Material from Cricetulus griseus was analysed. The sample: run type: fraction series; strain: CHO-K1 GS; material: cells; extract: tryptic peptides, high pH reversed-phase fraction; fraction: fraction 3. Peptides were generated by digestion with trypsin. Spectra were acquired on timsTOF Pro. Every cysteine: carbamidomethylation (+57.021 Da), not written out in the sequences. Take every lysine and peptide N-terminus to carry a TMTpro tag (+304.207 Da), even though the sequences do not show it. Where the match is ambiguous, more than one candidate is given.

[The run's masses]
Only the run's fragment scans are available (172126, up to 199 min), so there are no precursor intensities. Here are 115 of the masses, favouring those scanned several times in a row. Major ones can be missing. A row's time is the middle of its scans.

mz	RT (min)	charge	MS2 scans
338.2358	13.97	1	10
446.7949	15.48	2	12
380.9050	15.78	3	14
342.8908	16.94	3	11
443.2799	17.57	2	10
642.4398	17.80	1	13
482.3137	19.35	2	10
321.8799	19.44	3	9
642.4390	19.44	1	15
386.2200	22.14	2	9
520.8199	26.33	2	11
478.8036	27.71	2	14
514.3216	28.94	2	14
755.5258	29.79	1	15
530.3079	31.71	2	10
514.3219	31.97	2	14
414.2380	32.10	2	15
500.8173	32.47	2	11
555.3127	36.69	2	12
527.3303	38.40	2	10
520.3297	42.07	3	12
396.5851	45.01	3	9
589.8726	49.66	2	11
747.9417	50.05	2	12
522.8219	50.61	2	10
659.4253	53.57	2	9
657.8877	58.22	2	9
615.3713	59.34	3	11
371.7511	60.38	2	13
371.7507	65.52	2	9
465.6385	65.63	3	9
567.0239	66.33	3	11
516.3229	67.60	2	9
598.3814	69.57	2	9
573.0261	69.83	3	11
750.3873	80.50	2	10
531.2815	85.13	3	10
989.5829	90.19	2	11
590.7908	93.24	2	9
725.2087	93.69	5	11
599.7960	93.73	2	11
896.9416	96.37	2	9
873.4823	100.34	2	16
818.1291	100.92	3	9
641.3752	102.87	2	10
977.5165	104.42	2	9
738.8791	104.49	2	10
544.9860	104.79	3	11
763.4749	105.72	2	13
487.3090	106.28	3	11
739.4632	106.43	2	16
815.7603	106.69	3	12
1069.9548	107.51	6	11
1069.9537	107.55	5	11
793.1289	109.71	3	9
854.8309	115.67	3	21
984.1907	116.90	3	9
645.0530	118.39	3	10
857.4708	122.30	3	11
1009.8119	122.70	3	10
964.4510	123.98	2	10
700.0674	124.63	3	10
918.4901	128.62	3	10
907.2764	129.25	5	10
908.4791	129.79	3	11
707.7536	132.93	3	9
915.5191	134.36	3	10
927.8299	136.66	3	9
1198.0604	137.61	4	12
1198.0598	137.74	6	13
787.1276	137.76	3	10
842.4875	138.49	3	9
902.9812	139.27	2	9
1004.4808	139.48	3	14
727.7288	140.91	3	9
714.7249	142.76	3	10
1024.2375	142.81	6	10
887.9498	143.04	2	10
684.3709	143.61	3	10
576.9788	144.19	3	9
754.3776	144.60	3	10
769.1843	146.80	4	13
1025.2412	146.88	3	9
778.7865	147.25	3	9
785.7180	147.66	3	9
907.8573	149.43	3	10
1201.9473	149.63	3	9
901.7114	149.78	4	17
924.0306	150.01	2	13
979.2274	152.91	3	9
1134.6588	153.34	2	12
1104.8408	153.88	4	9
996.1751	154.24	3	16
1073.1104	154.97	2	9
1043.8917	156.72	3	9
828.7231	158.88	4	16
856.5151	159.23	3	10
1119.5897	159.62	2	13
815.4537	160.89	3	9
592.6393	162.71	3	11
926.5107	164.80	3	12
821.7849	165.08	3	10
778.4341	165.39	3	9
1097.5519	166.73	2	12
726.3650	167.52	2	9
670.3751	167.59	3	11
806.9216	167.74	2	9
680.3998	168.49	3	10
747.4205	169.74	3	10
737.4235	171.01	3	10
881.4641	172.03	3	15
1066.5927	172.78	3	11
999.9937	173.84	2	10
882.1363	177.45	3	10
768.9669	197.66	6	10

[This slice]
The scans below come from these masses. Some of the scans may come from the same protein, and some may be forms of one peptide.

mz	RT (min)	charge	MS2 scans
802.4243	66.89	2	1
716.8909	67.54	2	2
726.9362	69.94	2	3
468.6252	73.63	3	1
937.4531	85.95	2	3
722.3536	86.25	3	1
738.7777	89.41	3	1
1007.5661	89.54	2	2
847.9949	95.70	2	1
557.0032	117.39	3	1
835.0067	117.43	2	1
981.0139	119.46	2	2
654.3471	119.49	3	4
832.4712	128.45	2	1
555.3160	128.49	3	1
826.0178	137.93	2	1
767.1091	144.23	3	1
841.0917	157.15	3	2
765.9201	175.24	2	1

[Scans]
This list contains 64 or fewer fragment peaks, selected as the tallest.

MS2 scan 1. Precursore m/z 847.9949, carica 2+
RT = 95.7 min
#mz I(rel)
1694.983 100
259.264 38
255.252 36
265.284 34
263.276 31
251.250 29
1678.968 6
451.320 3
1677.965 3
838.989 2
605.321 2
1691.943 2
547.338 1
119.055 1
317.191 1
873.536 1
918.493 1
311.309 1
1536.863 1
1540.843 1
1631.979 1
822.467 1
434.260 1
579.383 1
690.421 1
Fragment ions:
b1+: 434.260
y1+: 451.320
b2+: 547.338
y2+: 579.383
y4+: 822.467
p-H2O++: 838.989
b5+: 873.536
Leading candidate: ELLNVENQK
Confidence: very likely
Alternative assignments: none
Protein: CAP-Gly domain-containing linker protein 1 isoform X1 (Clip1, A0A9J7GTR7)

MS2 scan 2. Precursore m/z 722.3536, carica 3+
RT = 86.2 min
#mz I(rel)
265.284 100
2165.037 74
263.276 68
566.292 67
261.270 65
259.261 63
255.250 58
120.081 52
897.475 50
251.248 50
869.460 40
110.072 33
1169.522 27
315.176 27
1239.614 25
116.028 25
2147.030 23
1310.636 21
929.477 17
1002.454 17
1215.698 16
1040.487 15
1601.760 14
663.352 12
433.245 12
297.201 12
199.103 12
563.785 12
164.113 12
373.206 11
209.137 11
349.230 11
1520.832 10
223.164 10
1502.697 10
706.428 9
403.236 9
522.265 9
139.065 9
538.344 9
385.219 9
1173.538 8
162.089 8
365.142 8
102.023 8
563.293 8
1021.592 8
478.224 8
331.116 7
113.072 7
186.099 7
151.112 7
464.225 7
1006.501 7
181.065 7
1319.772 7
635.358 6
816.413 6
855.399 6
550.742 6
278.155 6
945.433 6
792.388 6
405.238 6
Fragment ions:
imm(H): 110.072
imm(F): 120.081
y4+: 478.224
b7++: 563.293
b2+: 566.292
a3+: 635.358
b3+: 663.352
y7+: 855.399
a5+: 869.460
b5+: 897.475
y9+: 1040.487
y10+: 1169.522
b8+: 1239.614
b9+: 1310.636
y13+: 1502.697
p+: 2165.037
Leading candidate: CTPPHVENAFMVSESR
Confidence: near certain
Alternative assignments: none
Protein: Complement component receptor 1-like protein (Cr1l, A0A9J7G080)

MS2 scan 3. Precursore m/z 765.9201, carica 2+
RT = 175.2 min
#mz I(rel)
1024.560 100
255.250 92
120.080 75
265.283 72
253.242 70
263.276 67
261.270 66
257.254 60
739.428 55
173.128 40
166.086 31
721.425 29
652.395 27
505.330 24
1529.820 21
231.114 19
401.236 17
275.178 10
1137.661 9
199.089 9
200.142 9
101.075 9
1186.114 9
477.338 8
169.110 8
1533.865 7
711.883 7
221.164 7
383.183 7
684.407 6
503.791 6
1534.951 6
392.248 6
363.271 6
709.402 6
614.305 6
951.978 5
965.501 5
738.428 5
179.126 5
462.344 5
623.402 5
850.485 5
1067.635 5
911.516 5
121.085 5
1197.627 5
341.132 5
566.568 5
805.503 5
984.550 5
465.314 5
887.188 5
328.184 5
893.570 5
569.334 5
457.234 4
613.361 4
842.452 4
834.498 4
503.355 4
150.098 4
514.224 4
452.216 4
Fragment ions:
imm(F): 120.080
imm(F) iso1: 121.085
y1+: 166.086
DIV internal: 328.184
b1+: 392.248
a2+: 477.338
b2+: 505.330
b3+: 652.395
b4-H2O+: 721.425
b4+: 739.428
b5-H2O+: 834.498
b7+: 1024.560
b8+: 1137.661
Leading candidate: SLFSLGDIVEF
Confidence: near certain
Alternative assignments: none
Protein: Complement component receptor 1-like protein (Cr1l, A0A9J7G080)

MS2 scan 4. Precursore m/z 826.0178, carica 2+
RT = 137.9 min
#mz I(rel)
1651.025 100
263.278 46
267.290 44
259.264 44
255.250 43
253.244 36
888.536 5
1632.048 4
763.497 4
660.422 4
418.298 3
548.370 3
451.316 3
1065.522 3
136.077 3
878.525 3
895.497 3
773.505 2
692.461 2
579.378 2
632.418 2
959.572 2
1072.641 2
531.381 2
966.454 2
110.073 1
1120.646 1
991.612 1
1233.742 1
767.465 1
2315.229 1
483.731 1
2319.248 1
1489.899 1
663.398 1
Fragment ions:
b1+: 418.298
y1+: 451.316
b2+: 531.381
y2+: 579.378
b3+: 660.422
y3+: 692.461
y4+: 763.497
b4+: 773.505
y5+: 878.525
b5+: 888.536
b6+: 959.572
y6+: 991.612
b7+: 1072.641
y7+: 1120.646
y8+: 1233.742
p+: 1651.025
Leading candidate: LLELDALQK
Confidence: very likely
Alternative assignments: none
Protein: CAP-Gly domain-containing linker protein 1 isoform X1 (Clip1, A0A9J7GTR7)

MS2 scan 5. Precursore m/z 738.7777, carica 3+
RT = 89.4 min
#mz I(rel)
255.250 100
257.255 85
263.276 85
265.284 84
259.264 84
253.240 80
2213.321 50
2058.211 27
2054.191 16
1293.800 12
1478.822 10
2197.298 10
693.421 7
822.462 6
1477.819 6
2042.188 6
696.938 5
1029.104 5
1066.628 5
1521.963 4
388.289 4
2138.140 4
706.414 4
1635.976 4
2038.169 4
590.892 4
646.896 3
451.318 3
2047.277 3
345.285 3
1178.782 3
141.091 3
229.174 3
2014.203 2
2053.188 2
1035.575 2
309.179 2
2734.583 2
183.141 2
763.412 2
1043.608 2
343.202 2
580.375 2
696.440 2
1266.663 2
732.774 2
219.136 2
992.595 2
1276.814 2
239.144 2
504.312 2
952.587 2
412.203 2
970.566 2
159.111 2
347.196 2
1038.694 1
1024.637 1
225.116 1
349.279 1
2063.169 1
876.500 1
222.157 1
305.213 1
Fragment ions:
cleaved tag: 305.213
y1+: 451.318
y3+: 693.421
b7++: 696.938
p-H2O+++: 732.774
y4+: 822.462
y6+: 1035.575
b6+: 1293.800
Leading candidate: SKELLNVENQK
Confidence: very likely
Alternative assignments: none
Protein: CAP-Gly domain-containing linker protein 1 isoform X1 (Clip1, A0A9J7GTR7)

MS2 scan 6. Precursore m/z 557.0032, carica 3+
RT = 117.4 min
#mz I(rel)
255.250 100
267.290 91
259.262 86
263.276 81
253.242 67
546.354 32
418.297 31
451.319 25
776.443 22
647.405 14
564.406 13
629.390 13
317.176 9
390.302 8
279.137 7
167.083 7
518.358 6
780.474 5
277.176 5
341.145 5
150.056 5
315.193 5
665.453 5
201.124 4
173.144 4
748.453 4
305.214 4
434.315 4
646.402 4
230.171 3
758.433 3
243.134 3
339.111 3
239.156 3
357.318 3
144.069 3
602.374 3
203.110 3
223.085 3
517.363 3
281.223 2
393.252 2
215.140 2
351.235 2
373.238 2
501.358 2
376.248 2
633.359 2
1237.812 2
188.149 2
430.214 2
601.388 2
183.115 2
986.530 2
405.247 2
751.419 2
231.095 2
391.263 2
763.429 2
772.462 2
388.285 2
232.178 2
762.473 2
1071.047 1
Fragment ions:
cleaved tag: 305.214
a1+: 390.302
b1+: 418.297
y1+: 451.319
a2+: 518.358
b2+: 546.354
y2+: 564.406
b3-H2O+: 629.390
b3+: 647.405
y3+: 665.453
a4+: 748.453
b4-H2O+: 758.433
y4-H2O+: 762.473
b4+: 776.443
y4+: 780.474
b6-H2O+: 986.530
Leading candidate: LQTELDTLK
Confidence: near certain
Alternative assignments: none
Protein: CAP-Gly domain-containing linker protein 1 isoform X1 (Clip1, A0A9J7GTR7)

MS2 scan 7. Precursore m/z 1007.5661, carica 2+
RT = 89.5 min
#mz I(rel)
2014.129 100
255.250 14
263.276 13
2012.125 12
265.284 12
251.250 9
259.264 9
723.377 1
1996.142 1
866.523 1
Fragment ions:
b4+: 723.377
y5+: 866.523
p+: 2014.129
Leading candidate: ETSTPSQISNLTK
Confidence: toss-up
Alternative assignments: none
Protein: CAP-Gly domain-containing linker protein 1 isoform X1 (Clip1, A0A9J7GTR7), if the peptide is right

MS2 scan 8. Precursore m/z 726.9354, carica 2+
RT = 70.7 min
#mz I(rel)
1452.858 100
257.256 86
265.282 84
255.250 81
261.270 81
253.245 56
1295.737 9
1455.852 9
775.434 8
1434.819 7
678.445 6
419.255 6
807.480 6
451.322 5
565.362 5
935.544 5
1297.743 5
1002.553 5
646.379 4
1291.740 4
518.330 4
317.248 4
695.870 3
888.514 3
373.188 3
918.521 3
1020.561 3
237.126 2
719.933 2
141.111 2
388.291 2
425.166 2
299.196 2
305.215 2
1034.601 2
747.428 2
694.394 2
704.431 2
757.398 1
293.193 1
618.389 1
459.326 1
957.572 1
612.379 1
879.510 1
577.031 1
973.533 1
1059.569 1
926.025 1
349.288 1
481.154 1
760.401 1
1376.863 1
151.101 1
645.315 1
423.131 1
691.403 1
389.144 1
Fragment ions:
cleaved tag: 305.215
b1+: 419.255
y1+: 451.322
b2+: 518.330
y2+: 565.362
a3+: 618.389
b3+: 646.379
y3+: 678.445
a4+: 747.428
b4+: 775.434
y4+: 807.480
b5+: 888.514
y5-NH3+: 918.521
y5+: 935.544
b6+: 1002.553
y6+: 1034.601
p+: 1452.858
Leading candidate: NVQELNK
Confidence: very likely
Alternative assignments: none
Protein: CAP-Gly domain-containing linker protein 1 isoform X1 (Clip1, A0A9J7GTR7)

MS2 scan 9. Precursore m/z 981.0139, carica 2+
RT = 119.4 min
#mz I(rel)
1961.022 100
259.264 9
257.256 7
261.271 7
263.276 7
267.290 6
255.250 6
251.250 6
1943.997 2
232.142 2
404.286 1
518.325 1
Fragment ions:
y2+: 232.142
b1+: 404.286
b2+: 518.325
p+: 1961.022
Leading candidate: VNPCGPFLSQLPDGR
Confidence: toss-up
Alternative assignments: none
Protein: Complement component receptor 1-like protein (Cr1l, A0A9J7G080), if the peptide is right

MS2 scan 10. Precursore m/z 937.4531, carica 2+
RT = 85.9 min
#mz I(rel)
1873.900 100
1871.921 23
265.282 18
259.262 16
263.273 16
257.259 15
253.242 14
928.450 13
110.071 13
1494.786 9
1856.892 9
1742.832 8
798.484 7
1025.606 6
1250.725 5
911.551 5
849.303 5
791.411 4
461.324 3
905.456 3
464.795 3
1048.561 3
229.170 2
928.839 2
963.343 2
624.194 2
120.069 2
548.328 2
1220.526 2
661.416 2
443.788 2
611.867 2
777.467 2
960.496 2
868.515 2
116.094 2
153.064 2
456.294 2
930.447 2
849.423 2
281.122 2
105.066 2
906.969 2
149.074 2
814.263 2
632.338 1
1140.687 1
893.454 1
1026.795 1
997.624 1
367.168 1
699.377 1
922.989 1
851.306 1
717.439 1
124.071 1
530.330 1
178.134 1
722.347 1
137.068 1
Fragment ions:
imm(H): 110.071
b3-H2O+: 530.330
b3+: 548.328
y5+: 624.194
b4+: 661.416
b12++: 791.411
b5+: 798.484
y7+: 849.303
b6+: 911.551
p-H2O++: 928.450
y8+: 963.343
b7+: 1025.606
b9+: 1250.725
b11+: 1494.786
p+: 1873.900
Leading candidate: GVSIHLNPQEDSCN
Confidence: near certain
Alternative assignments: none
Protein: Complement component receptor 1-like protein (Cr1l, A0A9J7G080)

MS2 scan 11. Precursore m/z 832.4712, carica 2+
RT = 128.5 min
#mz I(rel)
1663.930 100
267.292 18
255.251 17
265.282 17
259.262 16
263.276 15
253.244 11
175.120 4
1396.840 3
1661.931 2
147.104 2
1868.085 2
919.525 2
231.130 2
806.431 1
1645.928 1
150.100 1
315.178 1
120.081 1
Fragment ions:
y1+: 175.120
b4+: 806.431
b5+: 919.525
p+: 1663.930
Leading candidate: VECILLQSEIR
Confidence: very likely
Alternative assignments: none
Protein: Complement component receptor 1-like protein (Cr1l, A0A9J7G080)

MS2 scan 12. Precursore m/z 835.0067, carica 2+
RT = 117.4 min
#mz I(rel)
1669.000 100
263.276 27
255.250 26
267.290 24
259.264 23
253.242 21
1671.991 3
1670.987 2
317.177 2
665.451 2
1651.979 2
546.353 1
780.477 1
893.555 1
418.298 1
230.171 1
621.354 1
Same neutral mass as scan 6, in a different charge state and at about the same time. The peaks in common include scan 6's b1+, b2+, y3+ and y4+.
Fragment ions:
b1+: 418.298
b2+: 546.353
y3+: 665.451
y4+: 780.477
y5+: 893.555
p+: 1669.000
Leading candidate: LQTELDTLK
Confidence: very likely
Alternative assignments: none
Protein: CAP-Gly domain-containing linker protein 1 isoform X1 (Clip1, A0A9J7GTR7)

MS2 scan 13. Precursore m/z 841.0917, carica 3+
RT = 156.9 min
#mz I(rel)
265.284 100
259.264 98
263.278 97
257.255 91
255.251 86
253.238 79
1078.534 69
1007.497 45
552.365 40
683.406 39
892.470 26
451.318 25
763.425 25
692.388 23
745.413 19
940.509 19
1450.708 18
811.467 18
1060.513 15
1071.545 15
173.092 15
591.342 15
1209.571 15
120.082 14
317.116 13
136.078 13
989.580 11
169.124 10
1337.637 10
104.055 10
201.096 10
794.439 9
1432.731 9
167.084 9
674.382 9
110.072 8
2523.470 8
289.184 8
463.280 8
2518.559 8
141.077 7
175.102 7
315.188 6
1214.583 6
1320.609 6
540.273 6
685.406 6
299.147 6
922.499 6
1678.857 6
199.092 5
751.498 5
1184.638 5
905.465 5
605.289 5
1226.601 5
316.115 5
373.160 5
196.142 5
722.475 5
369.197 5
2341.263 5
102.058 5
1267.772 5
Fragment ions:
imm(M): 104.055
AED internal: 316.115
y1+: 451.318
b2+: 463.280
y2+: 552.365
b3+: 591.342
b4-H2O+: 674.382
y3+: 683.406
b4+: 692.388
b5-H2O+: 745.413
b5+: 763.425
y4-NH3+: 794.439
y4+: 811.467
b6+: 892.470
y5-H2O+: 922.499
y5+: 940.509
b7+: 1007.497
b8-H2O+: 1060.513
y6+: 1071.545
b8+: 1078.534
y7+: 1184.638
b9+: 1209.571
b10-NH3+: 1320.609
b10+: 1337.637
b11+: 1450.708
Leading candidate: ASQTAEDAMQIMEQMTK
Confidence: near certain
Alternative assignments: none
Protein: CAP-Gly domain-containing linker protein 1 isoform X1 (Clip1, A0A9J7GTR7)

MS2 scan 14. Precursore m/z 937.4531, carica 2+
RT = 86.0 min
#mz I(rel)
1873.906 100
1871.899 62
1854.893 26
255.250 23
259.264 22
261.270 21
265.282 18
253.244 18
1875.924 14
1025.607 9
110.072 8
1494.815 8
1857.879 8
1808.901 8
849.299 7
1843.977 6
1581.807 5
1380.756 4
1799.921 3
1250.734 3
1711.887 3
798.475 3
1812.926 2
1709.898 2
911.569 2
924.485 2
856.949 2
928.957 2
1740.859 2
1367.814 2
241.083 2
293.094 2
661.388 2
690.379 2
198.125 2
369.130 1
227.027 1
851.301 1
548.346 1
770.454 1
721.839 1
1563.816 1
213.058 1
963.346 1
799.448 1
The same precursor as scan 10 and at about the same time. The peaks in common include scan 10's b5+, b6+, b7+, b9+, b11+, y7+ and y8+.
Fragment ions:
imm(H): 110.072
y2+: 293.094
b3+: 548.346
b10++: 690.379
b5+: 798.475
y7+: 849.299
b6+: 911.569
p-NH3++: 928.957
y8+: 963.346
b7+: 1025.607
b9+: 1250.734
b11+: 1494.815
b12-H2O+: 1563.816
b12+: 1581.807
p+: 1873.906
Leading candidate: GVSIHLNPQEDSCN
Confidence: very likely
Alternative assignments: none
Protein: Complement component receptor 1-like protein (Cr1l, A0A9J7G080)

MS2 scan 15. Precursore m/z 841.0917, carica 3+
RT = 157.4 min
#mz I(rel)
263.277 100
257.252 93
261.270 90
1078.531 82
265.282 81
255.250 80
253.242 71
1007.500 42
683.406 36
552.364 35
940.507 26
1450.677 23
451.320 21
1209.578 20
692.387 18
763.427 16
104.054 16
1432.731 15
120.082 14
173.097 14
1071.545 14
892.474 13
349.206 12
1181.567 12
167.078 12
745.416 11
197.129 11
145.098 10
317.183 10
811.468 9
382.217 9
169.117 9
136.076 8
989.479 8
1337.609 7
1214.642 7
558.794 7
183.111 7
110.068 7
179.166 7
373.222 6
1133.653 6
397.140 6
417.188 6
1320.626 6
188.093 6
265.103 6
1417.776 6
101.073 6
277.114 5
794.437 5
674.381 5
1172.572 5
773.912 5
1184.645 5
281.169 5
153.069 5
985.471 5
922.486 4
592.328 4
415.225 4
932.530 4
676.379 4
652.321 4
Same precursor as scan 13 and at about the same time. Shared peaks include scan 13's b10+, y1+, y2+, y3+, y4+, y5+, y6+ and y7+.
Fragment ions:
imm(M): 104.054
y1+: 451.320
y2+: 552.364
b4-H2O+: 674.381
y3+: 683.406
b4+: 692.387
b5-H2O+: 745.416
b5+: 763.427
y4-NH3+: 794.437
y4+: 811.468
b6+: 892.474
y5-H2O+: 922.486
y5+: 940.507
b7-H2O+: 989.479
b7+: 1007.500
y6+: 1071.545
b8+: 1078.531
y7+: 1184.645
b9+: 1209.578
b10-NH3+: 1320.626
b10+: 1337.609
b11-H2O+: 1432.731
Leading candidate: ASQTAEDAMQIMEQMTK
Confidence: near certain
Alternative assignments: none
Protein: CAP-Gly domain-containing linker protein 1 isoform X1 (Clip1, A0A9J7GTR7)

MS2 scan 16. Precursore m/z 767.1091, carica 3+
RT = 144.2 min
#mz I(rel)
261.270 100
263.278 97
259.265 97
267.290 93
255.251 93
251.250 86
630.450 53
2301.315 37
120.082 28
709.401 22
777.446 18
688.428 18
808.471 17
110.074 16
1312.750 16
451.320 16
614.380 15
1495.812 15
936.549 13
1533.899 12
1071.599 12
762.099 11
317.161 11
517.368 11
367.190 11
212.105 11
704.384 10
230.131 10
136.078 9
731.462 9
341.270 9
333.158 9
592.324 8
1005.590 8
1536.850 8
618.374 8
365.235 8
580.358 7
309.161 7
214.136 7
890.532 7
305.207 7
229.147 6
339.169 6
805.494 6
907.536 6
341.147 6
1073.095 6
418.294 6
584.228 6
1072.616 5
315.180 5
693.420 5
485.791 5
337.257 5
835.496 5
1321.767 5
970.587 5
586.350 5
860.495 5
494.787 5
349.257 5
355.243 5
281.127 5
Fragment ions:
imm(F): 120.082
y1+: 451.320
b2+: 517.368
y2+: 580.358
b4+: 688.428
y3+: 709.401
y4+: 808.471
b5+: 835.496
y5+: 907.536
b6+: 936.549
Leading candidate: VIGNFTSQLQVVEEK
Confidence: very likely
Alternative assignments: none
Protein: CAP-Gly domain-containing linker protein 1 isoform X1 (Clip1, A0A9J7GTR7)

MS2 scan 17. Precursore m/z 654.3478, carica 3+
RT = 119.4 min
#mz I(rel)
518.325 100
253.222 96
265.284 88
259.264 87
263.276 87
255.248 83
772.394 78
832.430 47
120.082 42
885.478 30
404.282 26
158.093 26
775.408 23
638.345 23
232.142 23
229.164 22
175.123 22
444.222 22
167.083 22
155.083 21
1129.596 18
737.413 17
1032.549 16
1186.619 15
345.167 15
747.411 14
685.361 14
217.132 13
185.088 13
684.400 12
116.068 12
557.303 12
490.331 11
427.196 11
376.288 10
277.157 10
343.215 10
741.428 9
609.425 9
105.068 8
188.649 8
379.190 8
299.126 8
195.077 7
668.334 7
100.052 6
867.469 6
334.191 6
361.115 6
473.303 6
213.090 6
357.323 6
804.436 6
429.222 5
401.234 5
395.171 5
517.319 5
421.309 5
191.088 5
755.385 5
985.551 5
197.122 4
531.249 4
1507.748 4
Fragment ions:
imm(F): 120.082
y1-NH3+: 158.093
y2+: 232.142
a1+: 376.288
b1+: 404.282
y4-NH3+: 427.196
y4+: 444.222
a2+: 490.331
b2+: 518.325
y5+: 557.303
y6-NH3+: 668.334
y6+: 685.361
a4+: 747.411
y7+: 772.394
b4+: 775.408
a5+: 804.436
b5+: 832.430
y8-H2O+: 867.469
y8+: 885.478
y9+: 1032.549
y10+: 1129.596
y11+: 1186.619
Leading candidate: VNPCGPFLSQLPDGR
Confidence: near certain
Alternative assignments: none
Protein: Complement component receptor 1-like protein (Cr1l, A0A9J7G080)

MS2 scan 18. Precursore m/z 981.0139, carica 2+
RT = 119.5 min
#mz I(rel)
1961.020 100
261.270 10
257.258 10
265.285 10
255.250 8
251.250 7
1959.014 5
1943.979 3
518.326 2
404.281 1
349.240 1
Fragment ions:
b1+: 404.281
b2+: 518.326
p+: 1961.020
Leading candidate: VNPCGPFLSQLPDGR
Confidence: toss-up
Alternative assignments: none
Protein: Complement component receptor 1-like protein (Cr1l, A0A9J7G080), if the peptide is right

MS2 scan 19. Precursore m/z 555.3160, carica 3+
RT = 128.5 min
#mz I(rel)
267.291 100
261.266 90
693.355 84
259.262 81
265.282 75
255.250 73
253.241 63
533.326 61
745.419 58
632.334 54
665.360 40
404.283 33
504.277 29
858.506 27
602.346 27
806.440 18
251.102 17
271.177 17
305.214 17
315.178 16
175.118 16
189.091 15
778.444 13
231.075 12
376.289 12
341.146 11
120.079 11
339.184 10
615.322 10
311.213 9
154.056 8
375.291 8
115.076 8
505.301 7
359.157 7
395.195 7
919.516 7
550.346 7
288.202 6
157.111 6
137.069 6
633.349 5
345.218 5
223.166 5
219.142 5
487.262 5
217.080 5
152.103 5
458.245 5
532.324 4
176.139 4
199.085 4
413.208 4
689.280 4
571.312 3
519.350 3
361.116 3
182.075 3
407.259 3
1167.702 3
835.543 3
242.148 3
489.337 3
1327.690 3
Same neutral mass as scan 11, in a different charge state and at about the same time. Recurring here: that scan's b4+, b5+ and y1+.
Fragment ions:
y1+: 175.118
y2-NH3+: 271.177
y2+: 288.202
cleaved tag: 305.214
a1+: 376.289
b1+: 404.283
y4+: 504.277
b2+: 533.326
y5+: 632.334
a3+: 665.360
b3+: 693.355
y6+: 745.419
a4+: 778.444
b4+: 806.440
y7+: 858.506
b5+: 919.516
Leading candidate: VECILLQSEIR
Confidence: near certain
Alternative assignments: none
Protein: Complement component receptor 1-like protein (Cr1l, A0A9J7G080)

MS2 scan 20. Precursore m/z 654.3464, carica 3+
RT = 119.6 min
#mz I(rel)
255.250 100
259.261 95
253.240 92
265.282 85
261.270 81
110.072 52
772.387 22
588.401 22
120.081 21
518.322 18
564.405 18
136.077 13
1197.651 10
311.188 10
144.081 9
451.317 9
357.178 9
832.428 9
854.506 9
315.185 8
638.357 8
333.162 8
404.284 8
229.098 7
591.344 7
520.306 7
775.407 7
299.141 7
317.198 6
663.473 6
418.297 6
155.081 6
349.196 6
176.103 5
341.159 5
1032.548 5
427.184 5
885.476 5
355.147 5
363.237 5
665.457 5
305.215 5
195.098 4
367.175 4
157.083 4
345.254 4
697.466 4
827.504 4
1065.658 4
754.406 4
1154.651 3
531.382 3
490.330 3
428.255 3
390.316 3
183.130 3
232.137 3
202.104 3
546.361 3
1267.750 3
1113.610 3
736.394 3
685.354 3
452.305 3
Same precursor as scan 17 and at about the same time. Shared peaks include scan 17's b2+, b4+, b5+, y2+, y6+, y7+, y8+ and y9+.
Fragment ions:
imm(F): 120.081
y2+: 232.137
cleaved tag: 305.215
b1+: 404.284
a2+: 490.330
b2+: 518.322
y6+: 685.354
y7+: 772.387
b4+: 775.407
b5+: 832.428
y8+: 885.476
y9+: 1032.548
Leading candidate: VNPCGPFLSQLPDGR
Confidence: very likely
Alternative assignments: none
Protein: Complement component receptor 1-like protein (Cr1l, A0A9J7G080)

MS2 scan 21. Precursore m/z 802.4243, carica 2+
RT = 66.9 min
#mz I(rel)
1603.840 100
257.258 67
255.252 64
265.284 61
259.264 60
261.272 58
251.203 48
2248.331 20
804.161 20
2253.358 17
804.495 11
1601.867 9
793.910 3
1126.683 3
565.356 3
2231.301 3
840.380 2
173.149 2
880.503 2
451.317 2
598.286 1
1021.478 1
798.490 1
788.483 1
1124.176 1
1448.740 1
Fragment ions:
y1+: 451.317
y2+: 565.356
p-NH3++: 793.910
y5+: 880.503
b6-H2O+: 1021.478
p+: 1603.840
Leading candidate: CMQDTVNK
Confidence: very likely
Alternative assignments: none
Protein: CAP-Gly domain-containing linker protein 1 isoform X1 (Clip1, A0A9J7GTR7)

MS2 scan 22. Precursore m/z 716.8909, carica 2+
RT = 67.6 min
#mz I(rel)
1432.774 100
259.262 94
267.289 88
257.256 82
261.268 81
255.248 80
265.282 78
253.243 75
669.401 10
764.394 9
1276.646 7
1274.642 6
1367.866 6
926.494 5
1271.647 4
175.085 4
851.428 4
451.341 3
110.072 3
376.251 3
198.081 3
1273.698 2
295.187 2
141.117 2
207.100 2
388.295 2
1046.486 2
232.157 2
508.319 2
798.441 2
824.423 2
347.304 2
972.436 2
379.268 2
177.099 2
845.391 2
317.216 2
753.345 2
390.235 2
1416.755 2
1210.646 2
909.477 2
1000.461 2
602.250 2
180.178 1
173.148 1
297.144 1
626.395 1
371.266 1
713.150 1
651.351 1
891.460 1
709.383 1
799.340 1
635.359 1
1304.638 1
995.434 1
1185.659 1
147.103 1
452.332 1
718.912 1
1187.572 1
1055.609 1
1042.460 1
Fragment ions:
b1+: 376.251
b3+: 635.359
y3+: 669.401
b4+: 764.394
y4+: 798.441
b5+: 851.428
y5-NH3+: 909.477
y5+: 926.494
p+: 1432.774
Leading candidate: AMQESMK
Confidence: very likely
Alternative assignments: none
Protein: Acyl-CoA-binding domain-containing protein 4 isoform X1 (Acbd4, A0A9J7KBK2)

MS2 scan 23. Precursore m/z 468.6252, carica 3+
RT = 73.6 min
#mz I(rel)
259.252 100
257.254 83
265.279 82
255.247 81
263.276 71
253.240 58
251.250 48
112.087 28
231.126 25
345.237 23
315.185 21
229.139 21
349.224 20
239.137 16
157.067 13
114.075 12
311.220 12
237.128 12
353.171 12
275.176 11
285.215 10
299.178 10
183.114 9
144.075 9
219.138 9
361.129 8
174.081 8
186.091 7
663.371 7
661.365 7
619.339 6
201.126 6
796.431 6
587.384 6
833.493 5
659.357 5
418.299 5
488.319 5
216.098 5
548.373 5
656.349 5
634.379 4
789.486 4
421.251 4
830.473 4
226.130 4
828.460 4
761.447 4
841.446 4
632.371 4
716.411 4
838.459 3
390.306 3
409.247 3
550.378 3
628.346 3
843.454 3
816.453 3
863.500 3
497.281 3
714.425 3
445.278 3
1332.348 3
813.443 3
Fragment ions:
imm(R-NH3): 112.087
a1+: 390.306
b4++: 409.247
b1+: 418.299
y4+: 488.319
y5+: 587.384
y7-NH3+: 813.443
y7+: 830.473
Leading candidate: LRNEVTVLR
Confidence: very likely
Alternative assignments: none
Protein: CAP-Gly domain-containing linker protein 1 isoform X1 (Clip1, A0A9J7GTR7)

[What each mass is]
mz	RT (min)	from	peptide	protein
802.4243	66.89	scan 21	CMQDTVNK	Clip1
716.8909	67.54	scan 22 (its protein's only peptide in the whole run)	AMQESMK	Acbd4 (rests on one peptide)
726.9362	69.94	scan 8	NVQELNK	Clip1
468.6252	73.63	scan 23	LRNEVTVLR	Clip1
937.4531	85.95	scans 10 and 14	GVSIHLNPQEDSCN	Cr1l
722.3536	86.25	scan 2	CTPPHVENAFMVSESR	Cr1l
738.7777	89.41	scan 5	SKELLNVENQK	Clip1
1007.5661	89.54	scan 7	ETSTPSQISNLTK (uncertain)	Clip1, if the peptide is right
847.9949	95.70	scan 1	ELLNVENQK	Clip1
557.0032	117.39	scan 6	LQTELDTLK	Clip1
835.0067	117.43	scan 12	LQTELDTLK	Clip1
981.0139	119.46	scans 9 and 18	VNPCGPFLSQLPDGR (uncertain)	Cr1l, if the peptide is right
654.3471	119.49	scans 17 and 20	VNPCGPFLSQLPDGR	Cr1l
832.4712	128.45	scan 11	VECILLQSEIR	Cr1l
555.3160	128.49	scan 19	VECILLQSEIR	Cr1l
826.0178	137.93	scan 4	LLELDALQK	Clip1
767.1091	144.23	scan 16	VIGNFTSQLQVVEEK	Clip1
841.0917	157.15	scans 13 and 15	ASQTAEDAMQIMEQMTK	Clip1
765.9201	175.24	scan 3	SLFSLGDIVEF	Cr1l

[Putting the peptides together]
- Scans 1, 4, 5, 6, 8, 12, 13, 15, 16, 21 and 23: 9 peptides of CAP-Gly domain-containing linker protein 1 isoform X1 (Clip1, A0A9J7GTR7). These scans cover residues 757-780, 872-879, 1839-1855, 1874-1882, 1888-1905 and 2007-2015 of its 2193 residues. Scan 7 may belong here too.
- Scans 2, 3, 10, 11, 14, 17, 19 and 20: 5 peptides of Complement component receptor 1-like protein (Cr1l, A0A9J7G080). These scans cover residues 237-263, 295-309, 359-369 and 460-473 of its 491 residues. Scans 9 and 18 may belong here too.